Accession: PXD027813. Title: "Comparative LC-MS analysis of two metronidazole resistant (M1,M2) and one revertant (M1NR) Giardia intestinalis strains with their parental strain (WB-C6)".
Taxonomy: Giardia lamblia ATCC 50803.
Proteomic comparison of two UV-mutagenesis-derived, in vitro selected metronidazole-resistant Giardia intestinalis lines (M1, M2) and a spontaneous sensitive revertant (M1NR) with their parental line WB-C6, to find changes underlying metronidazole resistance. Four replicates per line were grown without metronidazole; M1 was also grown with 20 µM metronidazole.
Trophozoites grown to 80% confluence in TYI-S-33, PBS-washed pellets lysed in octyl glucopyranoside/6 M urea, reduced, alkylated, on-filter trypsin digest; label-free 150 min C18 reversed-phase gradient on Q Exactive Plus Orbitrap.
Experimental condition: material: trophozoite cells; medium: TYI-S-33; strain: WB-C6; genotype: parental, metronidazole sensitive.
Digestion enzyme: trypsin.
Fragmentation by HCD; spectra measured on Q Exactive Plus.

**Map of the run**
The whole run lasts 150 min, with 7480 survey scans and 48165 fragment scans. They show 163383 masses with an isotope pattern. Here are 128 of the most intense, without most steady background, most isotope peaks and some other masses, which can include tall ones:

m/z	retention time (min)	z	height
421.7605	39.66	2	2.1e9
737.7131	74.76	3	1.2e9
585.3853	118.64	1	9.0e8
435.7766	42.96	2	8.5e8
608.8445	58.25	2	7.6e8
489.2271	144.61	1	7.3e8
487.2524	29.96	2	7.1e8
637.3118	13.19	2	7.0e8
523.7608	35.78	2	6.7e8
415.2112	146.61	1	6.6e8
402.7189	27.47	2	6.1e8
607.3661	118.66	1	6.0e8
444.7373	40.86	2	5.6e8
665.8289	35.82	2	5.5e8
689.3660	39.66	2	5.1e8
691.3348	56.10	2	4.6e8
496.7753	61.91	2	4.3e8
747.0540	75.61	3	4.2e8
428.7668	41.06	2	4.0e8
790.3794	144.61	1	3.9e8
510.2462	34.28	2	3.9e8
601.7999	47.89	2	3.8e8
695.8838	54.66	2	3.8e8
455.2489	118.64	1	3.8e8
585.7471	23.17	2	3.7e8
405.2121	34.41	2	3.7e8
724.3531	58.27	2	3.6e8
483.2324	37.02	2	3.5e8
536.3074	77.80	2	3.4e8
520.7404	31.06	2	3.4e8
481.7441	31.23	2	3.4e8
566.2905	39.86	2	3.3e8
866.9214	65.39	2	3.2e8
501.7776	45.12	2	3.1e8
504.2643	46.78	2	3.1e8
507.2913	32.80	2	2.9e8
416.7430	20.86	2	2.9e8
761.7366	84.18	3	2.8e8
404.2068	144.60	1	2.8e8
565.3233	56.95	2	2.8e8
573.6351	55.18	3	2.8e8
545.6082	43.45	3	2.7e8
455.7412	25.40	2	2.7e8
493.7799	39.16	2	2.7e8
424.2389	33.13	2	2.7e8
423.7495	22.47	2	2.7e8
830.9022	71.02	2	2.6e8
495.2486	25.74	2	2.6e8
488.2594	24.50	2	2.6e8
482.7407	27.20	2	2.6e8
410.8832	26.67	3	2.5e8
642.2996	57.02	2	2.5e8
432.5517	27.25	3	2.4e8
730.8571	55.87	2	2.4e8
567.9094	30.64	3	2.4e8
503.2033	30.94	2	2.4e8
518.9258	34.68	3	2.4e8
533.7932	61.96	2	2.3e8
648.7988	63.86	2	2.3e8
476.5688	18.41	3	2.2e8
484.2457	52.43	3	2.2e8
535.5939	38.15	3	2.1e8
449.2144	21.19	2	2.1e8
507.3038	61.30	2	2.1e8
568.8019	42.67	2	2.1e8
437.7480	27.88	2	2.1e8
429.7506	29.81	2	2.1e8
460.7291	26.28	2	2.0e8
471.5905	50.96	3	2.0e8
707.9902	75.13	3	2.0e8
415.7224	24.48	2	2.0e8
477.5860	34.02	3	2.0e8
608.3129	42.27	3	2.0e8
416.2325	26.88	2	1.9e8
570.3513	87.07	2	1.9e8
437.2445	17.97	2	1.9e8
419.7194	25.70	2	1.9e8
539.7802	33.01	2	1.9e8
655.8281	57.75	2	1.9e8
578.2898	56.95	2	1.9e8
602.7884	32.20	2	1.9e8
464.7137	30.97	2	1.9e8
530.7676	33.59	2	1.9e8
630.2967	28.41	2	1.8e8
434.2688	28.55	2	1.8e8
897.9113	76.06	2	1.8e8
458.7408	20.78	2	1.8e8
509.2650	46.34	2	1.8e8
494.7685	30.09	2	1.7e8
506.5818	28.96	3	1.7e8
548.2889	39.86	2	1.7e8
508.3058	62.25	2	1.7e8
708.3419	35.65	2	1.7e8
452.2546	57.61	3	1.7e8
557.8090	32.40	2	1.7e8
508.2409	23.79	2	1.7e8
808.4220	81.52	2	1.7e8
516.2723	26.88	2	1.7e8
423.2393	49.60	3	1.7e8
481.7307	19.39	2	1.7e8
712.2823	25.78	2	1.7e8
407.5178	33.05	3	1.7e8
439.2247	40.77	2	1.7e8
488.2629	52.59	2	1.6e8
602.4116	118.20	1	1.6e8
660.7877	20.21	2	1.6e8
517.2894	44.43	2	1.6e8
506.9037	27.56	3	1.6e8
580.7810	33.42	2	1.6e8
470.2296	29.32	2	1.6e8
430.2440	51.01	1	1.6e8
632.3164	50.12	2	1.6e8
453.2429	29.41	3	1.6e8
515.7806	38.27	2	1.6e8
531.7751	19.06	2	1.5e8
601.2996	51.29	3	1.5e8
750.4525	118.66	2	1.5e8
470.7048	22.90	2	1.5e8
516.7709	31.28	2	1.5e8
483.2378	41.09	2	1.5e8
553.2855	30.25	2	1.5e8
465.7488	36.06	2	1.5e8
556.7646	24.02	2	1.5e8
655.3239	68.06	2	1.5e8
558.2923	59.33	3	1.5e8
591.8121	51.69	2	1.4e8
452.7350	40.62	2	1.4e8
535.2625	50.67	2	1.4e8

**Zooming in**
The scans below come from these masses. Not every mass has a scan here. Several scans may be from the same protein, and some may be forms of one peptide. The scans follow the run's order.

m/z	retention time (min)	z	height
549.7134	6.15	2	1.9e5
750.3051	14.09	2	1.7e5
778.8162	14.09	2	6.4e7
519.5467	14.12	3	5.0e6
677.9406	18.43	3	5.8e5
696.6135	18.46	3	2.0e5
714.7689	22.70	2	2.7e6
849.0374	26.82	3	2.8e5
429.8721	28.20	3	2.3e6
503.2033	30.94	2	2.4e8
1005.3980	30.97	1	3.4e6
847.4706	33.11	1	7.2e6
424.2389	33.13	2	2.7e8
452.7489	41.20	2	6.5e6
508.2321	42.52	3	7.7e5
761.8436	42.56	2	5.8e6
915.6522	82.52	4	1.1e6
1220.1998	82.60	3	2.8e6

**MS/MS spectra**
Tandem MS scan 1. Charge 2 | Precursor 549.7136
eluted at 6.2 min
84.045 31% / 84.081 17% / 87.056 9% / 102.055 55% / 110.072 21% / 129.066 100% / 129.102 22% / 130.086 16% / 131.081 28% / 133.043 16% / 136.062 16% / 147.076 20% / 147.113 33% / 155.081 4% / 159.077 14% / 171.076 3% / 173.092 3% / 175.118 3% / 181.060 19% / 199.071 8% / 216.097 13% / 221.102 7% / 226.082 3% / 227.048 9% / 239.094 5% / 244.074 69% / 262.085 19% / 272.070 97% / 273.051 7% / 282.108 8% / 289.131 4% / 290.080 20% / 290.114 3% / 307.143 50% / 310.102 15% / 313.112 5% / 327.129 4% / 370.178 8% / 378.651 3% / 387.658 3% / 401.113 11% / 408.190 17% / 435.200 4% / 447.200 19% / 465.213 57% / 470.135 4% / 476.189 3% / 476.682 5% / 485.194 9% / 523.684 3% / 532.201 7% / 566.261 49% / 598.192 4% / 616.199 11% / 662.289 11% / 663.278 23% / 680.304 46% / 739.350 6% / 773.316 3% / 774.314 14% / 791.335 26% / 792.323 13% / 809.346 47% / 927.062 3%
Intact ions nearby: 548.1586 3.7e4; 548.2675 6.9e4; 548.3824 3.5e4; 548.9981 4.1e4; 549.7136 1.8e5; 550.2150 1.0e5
Ions assigned:
mz,ion
84.045,imm E-H2O
84.081,imm K-NH3
87.056,imm N
102.055,a1
129.102,y1-H2O
130.086,y1-NH3
131.081,internal TG-CO
133.043,imm C(cam)
147.113,y1
159.077,internal TG
216.097,internal NT
262.085,a2
272.070,b2-H2O
289.131,y2-H2O
290.080,b2
290.114,y2-NH3
307.143,y2
401.113,b3-H2O
408.190,y3
447.200,y4-H2O
465.213,y4
476.189,y8-H2O²⁺
476.682,y8-NH3²⁺
485.194,y8²⁺
566.261,y5
616.199,b5-H2O
662.289,y6-H2O
663.278,y6-NH3
680.304,y6
791.335,y7-H2O
792.323,y7-NH3
809.346,y7
Top candidate: EC(+57.02)ENTGTC(+57.02)K
Conf.: 99%
From: VSP with INR (GL50803_0014586, A0A644F893)

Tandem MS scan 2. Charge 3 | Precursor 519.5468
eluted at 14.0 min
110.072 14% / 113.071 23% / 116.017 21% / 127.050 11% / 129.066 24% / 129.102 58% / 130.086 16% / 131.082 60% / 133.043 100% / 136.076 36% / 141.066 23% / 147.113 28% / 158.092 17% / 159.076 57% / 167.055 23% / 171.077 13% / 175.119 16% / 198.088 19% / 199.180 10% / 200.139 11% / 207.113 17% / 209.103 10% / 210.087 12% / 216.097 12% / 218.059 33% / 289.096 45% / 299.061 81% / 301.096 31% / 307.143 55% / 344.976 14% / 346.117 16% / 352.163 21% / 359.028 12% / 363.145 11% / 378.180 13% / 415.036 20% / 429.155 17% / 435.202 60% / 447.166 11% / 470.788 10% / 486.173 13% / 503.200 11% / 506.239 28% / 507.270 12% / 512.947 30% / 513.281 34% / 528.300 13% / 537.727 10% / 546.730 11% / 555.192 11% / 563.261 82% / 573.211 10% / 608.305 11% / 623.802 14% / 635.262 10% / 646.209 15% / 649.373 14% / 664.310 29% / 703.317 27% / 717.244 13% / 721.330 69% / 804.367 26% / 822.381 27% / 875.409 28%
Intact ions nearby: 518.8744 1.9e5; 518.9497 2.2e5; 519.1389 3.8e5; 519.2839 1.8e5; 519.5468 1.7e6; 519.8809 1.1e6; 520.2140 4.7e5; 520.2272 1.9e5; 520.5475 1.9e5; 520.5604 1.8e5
Ions assigned:
mz,ion
129.066,internal GA
129.102,y1-H2O
130.086,y1-NH3
131.082,a2
133.043,imm C(cam)
141.066,b2-H2O
147.113,y1
159.076,b2
198.088,internal GTG-H2O
216.097,internal GTG
218.059,internal C(+57.02)G
289.096,internal C(+57.02)GA
301.096,b3-H2O
307.143,y2
346.117,internal C(+57.02)GAG
352.163,y8-H2O²⁺
378.180,y3
429.155,b5-H2O
435.202,y4
447.166,b5
486.173,b6-H2O
506.239,y5
546.730,y12-H2O²⁺
563.261,y6
646.209,b7-H2O
664.310,y7
703.317,y8-H2O
717.244,b8-H2O
721.330,y8
804.367,y9-H2O
822.381,y9
875.409,y10-H2O
Top candidate: GTC(+57.02)GAGC(+57.02)ATGTGAGAC(+57.02)K
Conf.: 99%
From: VSP with INR (GL50803_0014586, A0A644F893)

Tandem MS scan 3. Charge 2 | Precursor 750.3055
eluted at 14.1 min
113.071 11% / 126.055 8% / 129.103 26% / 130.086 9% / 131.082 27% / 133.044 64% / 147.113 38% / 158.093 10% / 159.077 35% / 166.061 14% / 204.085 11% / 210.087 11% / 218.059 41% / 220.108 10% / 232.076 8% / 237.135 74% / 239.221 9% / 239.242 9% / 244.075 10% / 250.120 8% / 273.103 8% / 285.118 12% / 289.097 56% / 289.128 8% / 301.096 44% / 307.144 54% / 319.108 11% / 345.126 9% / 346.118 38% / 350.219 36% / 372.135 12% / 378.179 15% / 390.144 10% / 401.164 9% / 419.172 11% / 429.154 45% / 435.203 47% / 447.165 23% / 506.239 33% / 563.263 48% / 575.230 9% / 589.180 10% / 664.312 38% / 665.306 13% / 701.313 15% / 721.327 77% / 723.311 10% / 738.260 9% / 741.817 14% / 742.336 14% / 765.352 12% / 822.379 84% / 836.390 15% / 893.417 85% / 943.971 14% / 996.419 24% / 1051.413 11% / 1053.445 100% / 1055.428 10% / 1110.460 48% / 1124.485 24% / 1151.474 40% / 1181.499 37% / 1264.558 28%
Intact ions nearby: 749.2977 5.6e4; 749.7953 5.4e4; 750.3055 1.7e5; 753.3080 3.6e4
Against scan 2, the neutral mass is about 57.02 Da lighter. The two peak together, so the shorter may have broken off the longer in the ion source. Recurring here: that scan's y2, y3, y4, y5, y6, y7, y8 and y9. Moved by the same mass: that scan's b5 to 390.144 (b4 here).
Ions assigned:
mz,ion
129.103,y1-H2O
130.086,y1-NH3
131.082,internal TG-CO
133.044,imm C(cam)
147.113,y1
159.077,internal TG
218.059,internal C(+57.02)G
232.076,internal C(+57.02)A
244.075,b2-H2O
289.097,internal C(+57.02)GA
301.096,b3-H2O
307.144,y2
319.108,b3
346.118,internal C(+57.02)GAG
372.135,b4-H2O
378.179,y3
390.144,b4
419.172,a5
429.154,b5-H2O
435.203,y4
447.165,b5
506.239,y5
563.263,y6
664.312,y7
721.327,y8
822.379,y9
893.417,y10
1053.445,y11
1110.460,y12
1181.499,y13
Top candidate: TC(+57.02)GAGC(+57.02)ATGTGAGAC(+57.02)K
Conf.: 95%
From: VSP with INR (GL50803_0014586, A0A644F893)

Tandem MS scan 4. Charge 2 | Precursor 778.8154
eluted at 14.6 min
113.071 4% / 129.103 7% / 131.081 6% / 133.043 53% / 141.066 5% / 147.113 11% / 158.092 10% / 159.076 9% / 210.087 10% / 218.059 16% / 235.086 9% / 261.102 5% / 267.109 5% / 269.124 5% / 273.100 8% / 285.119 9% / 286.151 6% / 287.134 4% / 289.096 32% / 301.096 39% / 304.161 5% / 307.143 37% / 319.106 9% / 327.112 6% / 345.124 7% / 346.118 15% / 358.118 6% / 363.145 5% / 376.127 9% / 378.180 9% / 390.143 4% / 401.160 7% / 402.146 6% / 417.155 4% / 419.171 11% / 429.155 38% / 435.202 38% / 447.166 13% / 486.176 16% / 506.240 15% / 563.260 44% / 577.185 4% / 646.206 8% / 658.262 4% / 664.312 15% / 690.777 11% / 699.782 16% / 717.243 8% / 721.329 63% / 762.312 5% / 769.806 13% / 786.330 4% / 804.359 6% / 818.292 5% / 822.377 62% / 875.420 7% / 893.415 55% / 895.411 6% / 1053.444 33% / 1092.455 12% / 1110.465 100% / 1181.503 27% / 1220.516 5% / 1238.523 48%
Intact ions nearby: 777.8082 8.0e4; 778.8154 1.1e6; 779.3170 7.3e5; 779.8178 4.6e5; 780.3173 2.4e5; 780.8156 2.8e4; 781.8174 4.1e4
Same neutral mass as scan 2, at another charge. Shared peaks include scan 2's y2, y3, y4, y5, y6, y7, y8 and y9.
Ions assigned:
mz,ion
129.103,y1-H2O
131.081,a2
133.043,imm C(cam)
141.066,b2-H2O
147.113,y1
159.076,b2
218.059,internal C(+57.02)G
287.134,internal GTGA
289.096,internal C(+57.02)GA
301.096,b3-H2O
307.143,y2
319.106,b3
346.118,internal C(+57.02)GAG
358.118,b4-H2O
376.127,b4
378.180,y3
390.143,internal TC(+57.02)GA
419.171,a5
429.155,b5-H2O
435.202,y4
447.166,b5
486.176,b6-H2O
506.240,y5
563.260,y6
646.206,b7-H2O
664.312,y7
690.777,y15-H2O²⁺
699.782,y15²⁺
717.243,b8-H2O
721.329,y8
769.806,precursor-H2O²⁺
804.359,y9-H2O
818.292,b9-H2O
822.377,y9
893.415,y10
1053.444,y11
1092.455,y12-H2O
1110.465,y12
1181.503,y13
1220.516,y14-H2O
1238.523,y14
Top candidate: GTC(+57.02)GAGC(+57.02)ATGTGAGAC(+57.02)K
Conf.: 99%
From: VSP with INR (GL50803_0014586, A0A644F893)

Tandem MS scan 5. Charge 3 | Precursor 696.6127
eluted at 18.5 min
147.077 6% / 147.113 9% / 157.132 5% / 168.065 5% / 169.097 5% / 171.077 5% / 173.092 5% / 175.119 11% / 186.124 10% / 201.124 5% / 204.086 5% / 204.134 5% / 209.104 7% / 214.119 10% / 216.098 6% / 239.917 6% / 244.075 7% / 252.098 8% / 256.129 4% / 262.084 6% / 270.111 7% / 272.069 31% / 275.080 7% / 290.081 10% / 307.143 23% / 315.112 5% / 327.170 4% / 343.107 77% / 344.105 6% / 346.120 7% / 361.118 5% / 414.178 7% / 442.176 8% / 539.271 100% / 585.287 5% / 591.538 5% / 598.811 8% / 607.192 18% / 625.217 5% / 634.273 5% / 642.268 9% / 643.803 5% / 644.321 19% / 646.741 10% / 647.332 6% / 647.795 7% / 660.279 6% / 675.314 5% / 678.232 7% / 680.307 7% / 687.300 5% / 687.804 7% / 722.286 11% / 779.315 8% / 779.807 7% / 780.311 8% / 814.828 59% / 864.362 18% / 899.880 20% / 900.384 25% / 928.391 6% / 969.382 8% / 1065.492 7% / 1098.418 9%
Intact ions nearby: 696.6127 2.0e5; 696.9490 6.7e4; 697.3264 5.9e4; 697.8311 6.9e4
Compared with scan 1, this peptide measures about 989.40 Da heavier. Recurring here: scan 1's b2, y1, y2 and y6.
Ions assigned:
mz,ion
147.113,y1
216.098,internal NT
262.084,a2
272.069,b2-H2O
275.080,internal NC(+57.02)
290.081,b2
307.143,y2
343.107,b3-H2O
346.120,internal ANC(+57.02)
361.118,b3
442.176,b4-H2O
642.268,y10²⁺
680.307,y6
722.286,y11²⁺
779.315,y12²⁺
814.828,y13²⁺
864.362,y14²⁺
899.880,y15²⁺
900.384,y15²⁺ M+1
969.382,y8
1098.418,y9
Top candidate: EC(+57.02)AVANC(+57.02)K(+57.02)EC(+57.02)ENTGTC(+57.02)K
Conf.: 55%
Runners-up: EC(+57.02)AVANC(+57.02)KE(+57.02)C(+57.02)ENTGTC(+57.02)K [20%]
From: VSP with INR (GL50803_0014586, A0A644F893), if the peptide is right

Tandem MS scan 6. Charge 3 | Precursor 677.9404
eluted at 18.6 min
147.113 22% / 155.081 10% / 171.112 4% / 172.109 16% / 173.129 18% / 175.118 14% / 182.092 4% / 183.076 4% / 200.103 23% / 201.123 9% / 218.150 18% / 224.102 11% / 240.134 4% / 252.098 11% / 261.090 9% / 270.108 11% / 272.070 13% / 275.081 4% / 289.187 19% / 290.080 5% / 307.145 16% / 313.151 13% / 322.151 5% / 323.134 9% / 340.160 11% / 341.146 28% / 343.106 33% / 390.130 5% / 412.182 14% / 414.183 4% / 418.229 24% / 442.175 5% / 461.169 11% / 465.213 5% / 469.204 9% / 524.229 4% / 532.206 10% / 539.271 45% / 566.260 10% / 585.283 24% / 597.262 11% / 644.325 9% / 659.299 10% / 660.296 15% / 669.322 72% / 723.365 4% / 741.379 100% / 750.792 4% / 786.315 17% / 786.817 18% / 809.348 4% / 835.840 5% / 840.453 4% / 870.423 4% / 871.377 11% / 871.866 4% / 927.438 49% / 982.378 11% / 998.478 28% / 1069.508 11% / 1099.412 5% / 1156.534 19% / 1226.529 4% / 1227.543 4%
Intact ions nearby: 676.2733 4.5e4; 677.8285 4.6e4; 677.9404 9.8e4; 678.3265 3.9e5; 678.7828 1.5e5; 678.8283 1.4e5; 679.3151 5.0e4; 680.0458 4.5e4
Ions assigned:
mz,ion
147.113,y1
224.102,y4-H2O²⁺
272.070,b2-H2O
290.080,b2
307.145,y2
343.106,b3-H2O
442.175,b4-H2O
465.213,y4
566.260,y5
750.792,y12²⁺
786.315,y13²⁺
786.817,y13²⁺ M+1
809.348,y7
835.840,y14²⁺
871.377,y15²⁺
1226.529,y10
1227.543,y10 M+1
Top candidate: EC(+57.02)AVANC(+57.02)KEC(+57.02)ENTGTC(+57.02)K selected as M+1
Conf.: 99%
From: VSP with INR (GL50803_0014586, A0A644F893)

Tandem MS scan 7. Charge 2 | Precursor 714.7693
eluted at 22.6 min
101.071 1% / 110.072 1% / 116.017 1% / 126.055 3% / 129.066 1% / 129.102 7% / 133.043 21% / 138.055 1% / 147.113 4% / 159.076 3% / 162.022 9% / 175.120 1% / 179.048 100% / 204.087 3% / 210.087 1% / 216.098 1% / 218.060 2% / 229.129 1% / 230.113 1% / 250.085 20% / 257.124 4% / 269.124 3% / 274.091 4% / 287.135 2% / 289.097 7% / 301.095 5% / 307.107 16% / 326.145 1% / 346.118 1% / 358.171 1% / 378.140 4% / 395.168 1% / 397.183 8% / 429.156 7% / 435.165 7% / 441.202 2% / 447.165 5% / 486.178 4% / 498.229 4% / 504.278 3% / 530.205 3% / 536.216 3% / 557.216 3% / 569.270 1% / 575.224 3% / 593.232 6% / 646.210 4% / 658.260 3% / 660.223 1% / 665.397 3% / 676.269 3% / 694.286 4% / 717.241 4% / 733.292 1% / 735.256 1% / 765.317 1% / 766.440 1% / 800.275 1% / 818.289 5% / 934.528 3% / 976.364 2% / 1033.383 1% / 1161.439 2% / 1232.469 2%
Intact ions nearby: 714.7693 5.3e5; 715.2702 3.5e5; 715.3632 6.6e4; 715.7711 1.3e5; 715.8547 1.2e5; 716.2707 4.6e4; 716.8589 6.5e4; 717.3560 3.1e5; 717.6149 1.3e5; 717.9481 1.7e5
Compared with scan 4, the neutral mass is about 128.09 Da lighter. The peaks in common include scan 4's b2 and b5. Shifted by that mass: that scan's y2 to 179.048 (y1 here), y3 to 250.085 (y2 here), y4 to 307.107 (y3 here), y5 to 378.140 (y4 here), y6 to 435.165 (y5 here).
Ions assigned:
mz,ion
101.071,internal GA-CO
129.066,internal GA
133.043,imm C(cam)
159.076,b2
179.048,y1
216.098,internal GTG
218.060,internal C(+57.02)G
230.113,internal ATG
250.085,y2
257.124,internal GAGA
287.135,internal GTGA
289.097,y3-H2O
301.095,b3-H2O
307.107,y3
346.118,internal C(+57.02)GAG
378.140,y4
429.156,b5-H2O
435.165,y5
447.165,b5
486.178,b6-H2O
536.216,y6
575.224,y7-H2O
593.232,y7
646.210,b7-H2O
676.269,y8-H2O
694.286,y8
717.241,b8-H2O
735.256,b8
765.317,y9
818.289,b9-H2O
976.364,b11-H2O
1033.383,b12-H2O
1161.439,b14-H2O
1232.469,b15-H2O
Top candidate: GTC(+57.02)GAGC(+57.02)ATGTGAGAC(+57.02)
Conf.: 99%
From: VSP with INR (GL50803_0014586, A0A644F893)

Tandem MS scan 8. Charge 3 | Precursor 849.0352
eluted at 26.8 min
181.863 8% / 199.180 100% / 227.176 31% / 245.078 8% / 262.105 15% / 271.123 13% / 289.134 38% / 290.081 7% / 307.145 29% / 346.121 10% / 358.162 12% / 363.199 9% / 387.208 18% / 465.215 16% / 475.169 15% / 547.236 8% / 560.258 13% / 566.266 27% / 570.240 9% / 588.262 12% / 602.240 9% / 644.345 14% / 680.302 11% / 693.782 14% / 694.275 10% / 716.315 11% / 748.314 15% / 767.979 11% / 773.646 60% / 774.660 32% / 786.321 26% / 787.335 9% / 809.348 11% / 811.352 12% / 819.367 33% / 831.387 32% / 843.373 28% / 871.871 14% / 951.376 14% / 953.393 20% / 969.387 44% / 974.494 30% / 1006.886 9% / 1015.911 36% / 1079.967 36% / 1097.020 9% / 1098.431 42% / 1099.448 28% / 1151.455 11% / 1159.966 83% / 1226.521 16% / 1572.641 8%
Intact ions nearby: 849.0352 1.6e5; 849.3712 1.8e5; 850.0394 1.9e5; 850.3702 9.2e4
Relative to scan 1, the neutral mass is about 1446.67 Da heavier. The peaks in common include that scan's y2, y4, y5, y6 and y7.
Ions assigned:
mz,ion
199.180,a2
227.176,b2
289.134,y2-H2O
290.081,internal EC(+57.02)
307.145,y2
346.121,internal ANC(+57.02)
387.208,b3
465.215,y4
566.266,y5
644.345,b5
680.302,y6
693.782,y11²⁺
786.321,y13²⁺
787.335,b6-NH3
809.348,y7
811.352,y20³⁺
843.373,precursor-NH3³⁺
951.376,y16²⁺
969.387,y8
974.494,b8
1006.886,y17-H2O²⁺
1015.911,y17²⁺
1079.967,y18²⁺
1098.431,y9
1151.455,y19-NH3²⁺
1159.966,y19²⁺
1226.521,y10
Top candidate: LIC(+57.02)KEC(+57.02)AVANC(+57.02)KEC(+57.02)ENTGTC(+57.02)K
Conf.: 99%
From: VSP with INR (GL50803_0014586, A0A644F893)

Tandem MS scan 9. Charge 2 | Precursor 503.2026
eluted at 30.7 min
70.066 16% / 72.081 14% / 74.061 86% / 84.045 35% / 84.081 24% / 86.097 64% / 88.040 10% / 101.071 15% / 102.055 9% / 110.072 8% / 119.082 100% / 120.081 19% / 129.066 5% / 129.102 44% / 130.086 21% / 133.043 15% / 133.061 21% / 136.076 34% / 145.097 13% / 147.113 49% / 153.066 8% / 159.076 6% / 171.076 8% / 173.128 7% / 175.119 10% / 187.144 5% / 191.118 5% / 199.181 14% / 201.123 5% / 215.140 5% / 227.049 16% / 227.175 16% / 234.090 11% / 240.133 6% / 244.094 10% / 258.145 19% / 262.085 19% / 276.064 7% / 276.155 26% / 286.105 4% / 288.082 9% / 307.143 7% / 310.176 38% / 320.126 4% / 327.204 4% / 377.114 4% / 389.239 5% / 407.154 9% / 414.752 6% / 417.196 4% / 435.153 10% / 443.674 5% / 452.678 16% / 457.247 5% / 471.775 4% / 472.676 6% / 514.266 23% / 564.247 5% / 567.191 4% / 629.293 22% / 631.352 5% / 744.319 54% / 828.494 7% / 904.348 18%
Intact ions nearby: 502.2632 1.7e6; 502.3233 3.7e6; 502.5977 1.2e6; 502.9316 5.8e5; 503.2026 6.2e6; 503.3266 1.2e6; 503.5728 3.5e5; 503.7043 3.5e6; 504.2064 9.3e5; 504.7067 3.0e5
Ions assigned:
mz,ion
74.061,a1
84.081,imm K-NH3
88.040,imm D
120.081,imm F
129.102,y1-H2O
130.086,y1-NH3
133.043,imm C(cam)
136.076,imm Y
147.113,y1
234.090,a2
262.085,b2
288.082,internal DDG
310.176,y2
320.126,internal DGF
377.114,b3
435.153,internal DDGF
443.674,y7-H2O²⁺
452.678,y7²⁺
457.247,y3
514.266,y4
629.293,y5
744.319,y6
904.348,y7
Top candidate: TC(+57.02)DDGFYK
Conf.: 99%
From: VSP with INR (GL50803_0014586, A0A644F893)

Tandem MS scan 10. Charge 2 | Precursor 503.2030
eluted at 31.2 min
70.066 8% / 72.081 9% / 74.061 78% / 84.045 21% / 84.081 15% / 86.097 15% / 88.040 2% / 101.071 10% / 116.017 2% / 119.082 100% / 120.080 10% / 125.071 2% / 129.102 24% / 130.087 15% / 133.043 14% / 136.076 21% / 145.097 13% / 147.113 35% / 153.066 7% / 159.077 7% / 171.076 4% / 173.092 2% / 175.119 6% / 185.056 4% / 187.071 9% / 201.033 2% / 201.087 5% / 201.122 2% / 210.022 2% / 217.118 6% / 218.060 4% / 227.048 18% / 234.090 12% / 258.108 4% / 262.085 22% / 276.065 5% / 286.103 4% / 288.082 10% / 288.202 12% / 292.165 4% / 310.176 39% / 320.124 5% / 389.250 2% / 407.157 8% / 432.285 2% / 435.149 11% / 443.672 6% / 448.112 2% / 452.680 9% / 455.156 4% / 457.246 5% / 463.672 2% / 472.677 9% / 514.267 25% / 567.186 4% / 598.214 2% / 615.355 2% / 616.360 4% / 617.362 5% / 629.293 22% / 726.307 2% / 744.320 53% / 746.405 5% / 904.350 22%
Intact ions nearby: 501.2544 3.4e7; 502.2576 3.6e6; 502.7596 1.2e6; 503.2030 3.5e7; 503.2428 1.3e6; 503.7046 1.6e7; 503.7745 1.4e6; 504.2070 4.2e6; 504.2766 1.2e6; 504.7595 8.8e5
Same precursor as scan 9. Recurring here: scan 9's y1, y2, y3, y4, y5, y6, y7 and y7²⁺.
Ions assigned:
mz,ion
74.061,a1
84.081,imm K-NH3
88.040,imm D
120.080,imm F
129.102,y1-H2O
130.087,y1-NH3
133.043,imm C(cam)
136.076,imm Y
147.113,y1
234.090,a2
262.085,b2
276.065,internal C(+57.02)D
288.082,internal DDG
292.165,y2-H2O
310.176,y2
320.124,internal DGF
435.149,internal DDGF
443.672,y7-H2O²⁺
448.112,internal C(+57.02)DDG
452.680,y7²⁺
457.246,y3
514.267,y4
629.293,y5
726.307,y6-H2O
744.320,y6
904.350,y7
Top candidate: TC(+57.02)DDGFYK
Conf.: 99%
From: VSP with INR (GL50803_0014586, A0A644F893)

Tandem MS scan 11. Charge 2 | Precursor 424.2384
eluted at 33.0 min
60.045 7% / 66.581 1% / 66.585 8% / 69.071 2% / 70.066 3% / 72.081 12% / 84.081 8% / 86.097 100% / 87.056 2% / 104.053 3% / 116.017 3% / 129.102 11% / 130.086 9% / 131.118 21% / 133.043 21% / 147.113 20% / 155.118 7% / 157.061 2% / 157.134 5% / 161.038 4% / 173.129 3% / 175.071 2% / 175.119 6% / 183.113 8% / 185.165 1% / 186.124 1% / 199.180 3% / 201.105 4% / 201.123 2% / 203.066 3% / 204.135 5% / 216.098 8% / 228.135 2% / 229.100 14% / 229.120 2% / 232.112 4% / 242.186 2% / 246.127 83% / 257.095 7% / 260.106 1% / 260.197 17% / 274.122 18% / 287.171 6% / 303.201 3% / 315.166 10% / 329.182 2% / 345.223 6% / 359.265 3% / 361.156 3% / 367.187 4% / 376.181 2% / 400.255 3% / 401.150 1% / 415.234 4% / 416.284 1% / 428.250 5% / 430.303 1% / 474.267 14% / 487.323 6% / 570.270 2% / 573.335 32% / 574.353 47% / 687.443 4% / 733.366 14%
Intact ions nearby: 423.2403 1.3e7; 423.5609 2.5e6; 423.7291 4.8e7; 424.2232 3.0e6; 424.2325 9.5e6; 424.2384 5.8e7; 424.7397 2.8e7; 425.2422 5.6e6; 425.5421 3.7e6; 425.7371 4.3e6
Ions assigned:
mz,ion
60.045,imm S
72.081,imm V
84.081,imm K-NH3
86.097,imm L/I
129.102,y1-H2O
130.086,y1-NH3
133.043,a1
147.113,y1
173.129,internal LS-CO
183.113,internal LS-H2O
201.123,internal LS
216.098,internal SGA
228.135,internal GAV
242.186,y2-H2O
246.127,a2
260.197,y2
274.122,b2
315.166,internal SGAV
329.182,internal LSGA
359.265,y3
361.156,b3
415.234,precursor-H2O²⁺
430.303,y4
487.323,y5
570.270,b6-H2O
574.353,y6
687.443,y7
Top candidate: C(+57.02)LSGAVLK
Conf.: 99%
From: VSP with INR (GL50803_0014586, A0A644F893)

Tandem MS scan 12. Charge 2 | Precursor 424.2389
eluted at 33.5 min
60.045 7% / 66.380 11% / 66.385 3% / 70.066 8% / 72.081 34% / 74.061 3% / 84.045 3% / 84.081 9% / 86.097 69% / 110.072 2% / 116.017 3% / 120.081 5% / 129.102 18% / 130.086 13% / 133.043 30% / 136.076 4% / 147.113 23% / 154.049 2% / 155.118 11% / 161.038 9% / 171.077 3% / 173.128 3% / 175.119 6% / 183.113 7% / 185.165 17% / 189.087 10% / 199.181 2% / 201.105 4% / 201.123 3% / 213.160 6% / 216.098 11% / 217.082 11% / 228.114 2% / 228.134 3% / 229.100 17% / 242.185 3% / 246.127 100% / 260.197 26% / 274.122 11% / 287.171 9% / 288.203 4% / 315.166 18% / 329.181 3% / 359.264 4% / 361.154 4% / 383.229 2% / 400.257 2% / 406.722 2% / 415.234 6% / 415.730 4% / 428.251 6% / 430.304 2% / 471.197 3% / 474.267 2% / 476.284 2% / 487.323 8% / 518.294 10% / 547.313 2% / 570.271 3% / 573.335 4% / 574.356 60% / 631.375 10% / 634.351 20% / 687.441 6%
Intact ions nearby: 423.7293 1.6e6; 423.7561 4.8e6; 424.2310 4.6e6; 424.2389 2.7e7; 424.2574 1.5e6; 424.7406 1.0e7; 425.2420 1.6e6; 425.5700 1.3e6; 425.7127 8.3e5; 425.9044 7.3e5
The same precursor as scan 11. Recurring here: scan 11's b3, y1, y2, y3, y4, y5, y6 and y7.
Ions assigned:
mz,ion
60.045,imm S
72.081,imm V
84.081,imm K-NH3
86.097,imm L/I
129.102,y1-H2O
130.086,y1-NH3
133.043,a1
147.113,y1
173.128,internal LS-CO
183.113,internal LS-H2O
185.165,internal VL-CO
201.123,internal LS
213.160,internal VL
216.098,internal SGA
228.134,internal GAV
242.185,y2-H2O
246.127,a2
260.197,y2
274.122,b2
315.166,internal SGAV
329.181,internal LSGA
359.264,y3
361.154,b3
415.234,precursor-H2O²⁺
415.730,precursor-NH3²⁺
430.304,y4
471.197,b5-H2O
487.323,y5
570.271,b6-H2O
574.356,y6
687.441,y7
Top candidate: C(+57.02)LSGAVLK
Conf.: 99%
From: VSP with INR (GL50803_0014586, A0A644F893)

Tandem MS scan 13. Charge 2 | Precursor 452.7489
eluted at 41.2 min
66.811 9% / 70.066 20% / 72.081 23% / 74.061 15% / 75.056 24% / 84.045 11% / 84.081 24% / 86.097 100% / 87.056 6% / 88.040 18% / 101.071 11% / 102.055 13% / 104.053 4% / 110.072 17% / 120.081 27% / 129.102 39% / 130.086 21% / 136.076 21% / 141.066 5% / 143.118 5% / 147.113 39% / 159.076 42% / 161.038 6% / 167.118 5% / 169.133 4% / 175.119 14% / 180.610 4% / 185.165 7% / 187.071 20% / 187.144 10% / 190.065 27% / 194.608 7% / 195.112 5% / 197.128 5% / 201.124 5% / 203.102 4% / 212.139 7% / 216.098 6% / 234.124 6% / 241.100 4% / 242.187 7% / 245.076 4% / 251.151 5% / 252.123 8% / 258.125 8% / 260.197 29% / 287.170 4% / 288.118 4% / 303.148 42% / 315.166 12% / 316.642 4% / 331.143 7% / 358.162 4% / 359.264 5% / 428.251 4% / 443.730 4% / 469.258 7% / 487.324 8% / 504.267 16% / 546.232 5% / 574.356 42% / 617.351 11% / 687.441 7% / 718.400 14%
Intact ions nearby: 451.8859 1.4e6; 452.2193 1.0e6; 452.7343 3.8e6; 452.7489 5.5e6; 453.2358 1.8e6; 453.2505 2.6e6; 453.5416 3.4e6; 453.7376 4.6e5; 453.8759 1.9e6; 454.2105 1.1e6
Relative to scan 12, the neutral mass is about 57.02 Da heavier. Shared peaks include scan 12's y1, y2, y3, y5, y6 and y7. Shifted by that mass: that scan's b2 to 331.143.
Ions assigned:
mz,ion
72.081,imm V
84.081,imm K-NH3
86.097,imm L/I
129.102,y1-H2O
130.086,y1-NH3
147.113,y1
190.065,a1
216.098,internal SGA
242.187,y2-H2O
260.197,y2
303.148,a2
315.166,internal SGAV
331.143,b2
359.264,y3
487.324,y5
546.232,b5
574.356,y6
687.441,y7
Top candidate: (+57.02)-C(+57.02)LSGAVLK
Conf.: 75%
From: VSP with INR (GL50803_0014586, A0A644F893), if the peptide is right

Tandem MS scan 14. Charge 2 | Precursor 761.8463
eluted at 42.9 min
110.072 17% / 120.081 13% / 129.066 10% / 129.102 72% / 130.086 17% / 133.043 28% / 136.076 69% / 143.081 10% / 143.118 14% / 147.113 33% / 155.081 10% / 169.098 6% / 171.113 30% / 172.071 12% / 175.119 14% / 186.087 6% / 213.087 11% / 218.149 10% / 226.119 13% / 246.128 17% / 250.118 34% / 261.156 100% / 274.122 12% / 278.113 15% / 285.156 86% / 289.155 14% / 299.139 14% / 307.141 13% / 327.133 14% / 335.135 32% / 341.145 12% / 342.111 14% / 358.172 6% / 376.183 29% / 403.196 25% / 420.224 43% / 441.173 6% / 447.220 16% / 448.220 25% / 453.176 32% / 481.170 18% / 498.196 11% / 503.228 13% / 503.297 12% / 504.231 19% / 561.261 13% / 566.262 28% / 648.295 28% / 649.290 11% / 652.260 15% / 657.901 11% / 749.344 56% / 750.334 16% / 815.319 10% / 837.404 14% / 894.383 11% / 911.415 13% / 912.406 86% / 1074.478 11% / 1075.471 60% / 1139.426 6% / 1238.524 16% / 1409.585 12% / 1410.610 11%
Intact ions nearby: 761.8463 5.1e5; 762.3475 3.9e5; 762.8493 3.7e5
Ions assigned:
mz,ion
129.102,y1-H2O
130.086,y1-NH3
136.076,imm Y
143.118,a2
147.113,y1
171.113,b2
172.071,internal GN
186.087,internal NA
250.118,internal NY-CO
261.156,y2
278.113,internal NY
285.156,b3
299.139,internal YY-CO
327.133,internal YY
335.135,internal GNY
358.172,y3-H2O
376.183,y3
420.224,a4
447.220,y4
448.220,b4
498.196,internal GNYY
561.261,y5
648.295,y6
749.344,y7
912.406,y8
1075.471,y9
1238.524,y10
1409.585,y12
Top candidate: IGNYYYTSNAN(+0.98)NK
Conf.: 95%
From: VSP with INR (GL50803_0014586, A0A644F893)

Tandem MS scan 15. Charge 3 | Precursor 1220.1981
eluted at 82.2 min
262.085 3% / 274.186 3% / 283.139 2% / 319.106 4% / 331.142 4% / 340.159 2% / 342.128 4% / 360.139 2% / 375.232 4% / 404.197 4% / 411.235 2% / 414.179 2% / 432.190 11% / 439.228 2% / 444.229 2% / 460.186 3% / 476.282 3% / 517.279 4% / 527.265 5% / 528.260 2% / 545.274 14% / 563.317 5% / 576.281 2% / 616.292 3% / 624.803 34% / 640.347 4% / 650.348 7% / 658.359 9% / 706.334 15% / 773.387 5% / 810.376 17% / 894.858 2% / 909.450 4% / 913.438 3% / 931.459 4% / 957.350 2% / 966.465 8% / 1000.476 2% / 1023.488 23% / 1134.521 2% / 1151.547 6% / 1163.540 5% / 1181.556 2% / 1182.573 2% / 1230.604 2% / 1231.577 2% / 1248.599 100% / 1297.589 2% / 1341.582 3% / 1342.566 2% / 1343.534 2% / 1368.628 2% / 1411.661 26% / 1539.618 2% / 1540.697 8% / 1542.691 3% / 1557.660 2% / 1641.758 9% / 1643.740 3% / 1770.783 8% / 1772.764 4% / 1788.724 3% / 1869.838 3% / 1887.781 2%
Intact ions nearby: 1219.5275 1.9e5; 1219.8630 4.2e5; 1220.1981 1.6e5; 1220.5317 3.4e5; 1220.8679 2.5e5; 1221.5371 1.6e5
Ions assigned:
mz,ion
262.085,b2
274.186,y2
283.139,internal PQG
319.106,b3
331.142,internal C(+57.02)GL
340.159,internal PQGG
342.128,internal ETE-H2O
360.139,internal ETE
375.232,y3
404.197,a4
414.179,b4-H2O
432.190,b4
439.228,internal PQGGV
444.229,internal C(+57.02)GLI
460.186,internal EC(+57.02)AV
476.282,y4
517.279,a5
527.265,b5-H2O
545.274,b5
563.317,y5
576.281,y11²⁺
616.292,y12-NH3²⁺
624.803,y12²⁺
640.347,b6-H2O
650.348,y6
658.359,b6
706.334,y13²⁺
773.387,b7
810.376,y7
909.450,y8
913.438,b9-H2O
931.459,b9
966.465,y9
1000.476,b10-H2O
1023.488,y10
1134.521,y11-NH3
1151.547,y11
1163.540,b11-H2O
1181.556,b11
1230.604,y12-H2O
1231.577,y12-NH3
1248.599,y12
1341.582,b12
1411.661,y13
1540.697,y14
1557.660,b14
1641.758,y15
1770.783,y16
1788.724,b16
1887.781,b17
Top candidate: TC(+57.02)GLIIDGTSYC(+57.02)SEC(+57.02)AVETEYPQGGVC(+57.02)SSTTVR selected as M+1
Conf.: 99%
From: VSP with INR (GL50803_0014586, A0A644F893)

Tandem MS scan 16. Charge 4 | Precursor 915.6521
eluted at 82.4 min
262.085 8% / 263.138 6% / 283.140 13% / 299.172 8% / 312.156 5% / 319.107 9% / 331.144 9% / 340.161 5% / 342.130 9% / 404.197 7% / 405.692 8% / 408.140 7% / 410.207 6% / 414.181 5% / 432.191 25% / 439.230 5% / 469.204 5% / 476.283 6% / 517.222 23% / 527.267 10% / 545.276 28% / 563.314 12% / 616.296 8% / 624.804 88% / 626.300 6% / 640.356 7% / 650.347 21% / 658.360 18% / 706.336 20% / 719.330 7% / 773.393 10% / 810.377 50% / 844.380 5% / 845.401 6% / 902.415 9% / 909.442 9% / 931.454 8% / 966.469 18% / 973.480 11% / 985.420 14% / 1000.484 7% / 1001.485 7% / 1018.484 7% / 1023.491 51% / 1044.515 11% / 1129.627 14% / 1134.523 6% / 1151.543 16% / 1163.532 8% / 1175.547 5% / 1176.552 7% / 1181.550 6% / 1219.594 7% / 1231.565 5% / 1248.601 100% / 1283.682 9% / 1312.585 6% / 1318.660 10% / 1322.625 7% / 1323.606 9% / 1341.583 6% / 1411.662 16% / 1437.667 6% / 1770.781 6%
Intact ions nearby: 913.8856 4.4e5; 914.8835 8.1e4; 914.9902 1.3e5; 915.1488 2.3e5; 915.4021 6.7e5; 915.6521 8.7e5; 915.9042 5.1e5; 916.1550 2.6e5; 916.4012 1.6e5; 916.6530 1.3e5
Ions assigned:
mz,ion
262.085,b2
283.140,internal PQG
319.107,b3
331.144,internal C(+57.02)GL
340.161,internal PQGG
404.197,a4
405.692,y7²⁺
414.181,b4-H2O
432.191,b4
439.230,internal PQGGV
476.283,y4
527.267,b5-H2O
545.276,b5
563.314,y5
616.296,y12-NH3²⁺
624.804,y12²⁺
650.347,y6
658.360,b6
706.336,y13²⁺
773.393,b7
810.377,y7
909.442,y8
931.454,b9
966.469,y9
1000.484,b10-H2O
1001.485,b10-H2O M+1
1018.484,b10
1023.491,y10
1134.523,y11-NH3
1151.543,y11
1163.532,b11-H2O
1181.550,b11
1231.565,y12-NH3
1248.601,y12
1341.583,b12
1411.662,y13
1770.781,y16
Top candidate: TC(+57.02)GLIIDGTSYC(+57.02)SEC(+57.02)AVETEYPQGGVC(+57.02)SSTTVR selected as M+2
Conf.: 99%
From: VSP with INR (GL50803_0014586, A0A644F893)

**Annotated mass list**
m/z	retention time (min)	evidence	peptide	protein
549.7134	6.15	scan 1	EC(+57.02)ENTGTC(+57.02)K	VSP with INR (A0A644F893)
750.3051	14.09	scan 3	TC(+57.02)GAGC(+57.02)ATGTGAGAC(+57.02)K	VSP with INR (A0A644F893)
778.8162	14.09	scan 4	GTC(+57.02)GAGC(+57.02)ATGTGAGAC(+57.02)K	VSP with INR (A0A644F893)
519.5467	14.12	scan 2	GTC(+57.02)GAGC(+57.02)ATGTGAGAC(+57.02)K	VSP with INR (A0A644F893)
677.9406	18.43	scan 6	EC(+57.02)AVANC(+57.02)KEC(+57.02)ENTGTC(+57.02)K selected as M+1	VSP with INR (A0A644F893)
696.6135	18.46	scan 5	EC(+57.02)AVANC(+57.02)K(+57.02)EC(+57.02)ENTGTC(+57.02)K (uncertain)	VSP with INR (A0A644F893), if the peptide is right
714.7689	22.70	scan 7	GTC(+57.02)GAGC(+57.02)ATGTGAGAC(+57.02)	VSP with INR (A0A644F893)
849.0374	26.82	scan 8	LIC(+57.02)KEC(+57.02)AVANC(+57.02)KEC(+57.02)ENTGTC(+57.02)K	VSP with INR (A0A644F893)
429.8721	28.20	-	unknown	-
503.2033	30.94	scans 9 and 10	TC(+57.02)DDGFYK	VSP with INR (A0A644F893)
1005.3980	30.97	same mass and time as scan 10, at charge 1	TC(+57.02)DDGFYK	VSP with INR (A0A644F893)
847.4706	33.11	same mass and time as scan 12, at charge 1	C(+57.02)LSGAVLK	VSP with INR (A0A644F893)
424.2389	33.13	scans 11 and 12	C(+57.02)LSGAVLK	VSP with INR (A0A644F893)
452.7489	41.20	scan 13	(+57.02)-C(+57.02)LSGAVLK (uncertain)	VSP with INR (A0A644F893), if the peptide is right
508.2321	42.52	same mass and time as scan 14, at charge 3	IGNYYYTSNAN(+0.98)NK	VSP with INR (A0A644F893)
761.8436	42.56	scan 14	IGNYYYTSNAN(+0.98)NK	VSP with INR (A0A644F893)
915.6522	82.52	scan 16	TC(+57.02)GLIIDGTSYC(+57.02)SEC(+57.02)AVETEYPQGGVC(+57.02)SSTTVR selected as M+2	VSP with INR (A0A644F893)
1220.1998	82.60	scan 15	TC(+57.02)GLIIDGTSYC(+57.02)SEC(+57.02)AVETEYPQGGVC(+57.02)SSTTVR selected as M+1	VSP with INR (A0A644F893)

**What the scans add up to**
- Scans 1, 2, 3, 4, 6, 7, 8, 9, 10, 11, 12, 14, 15 and 16: 10 peptides of VSP with INR (GL50803_0014586, A0A644F893). These scans cover residues 382-423, 449-456 and 464-513 of its 719 residues. Scans 5 and 13 may belong here too.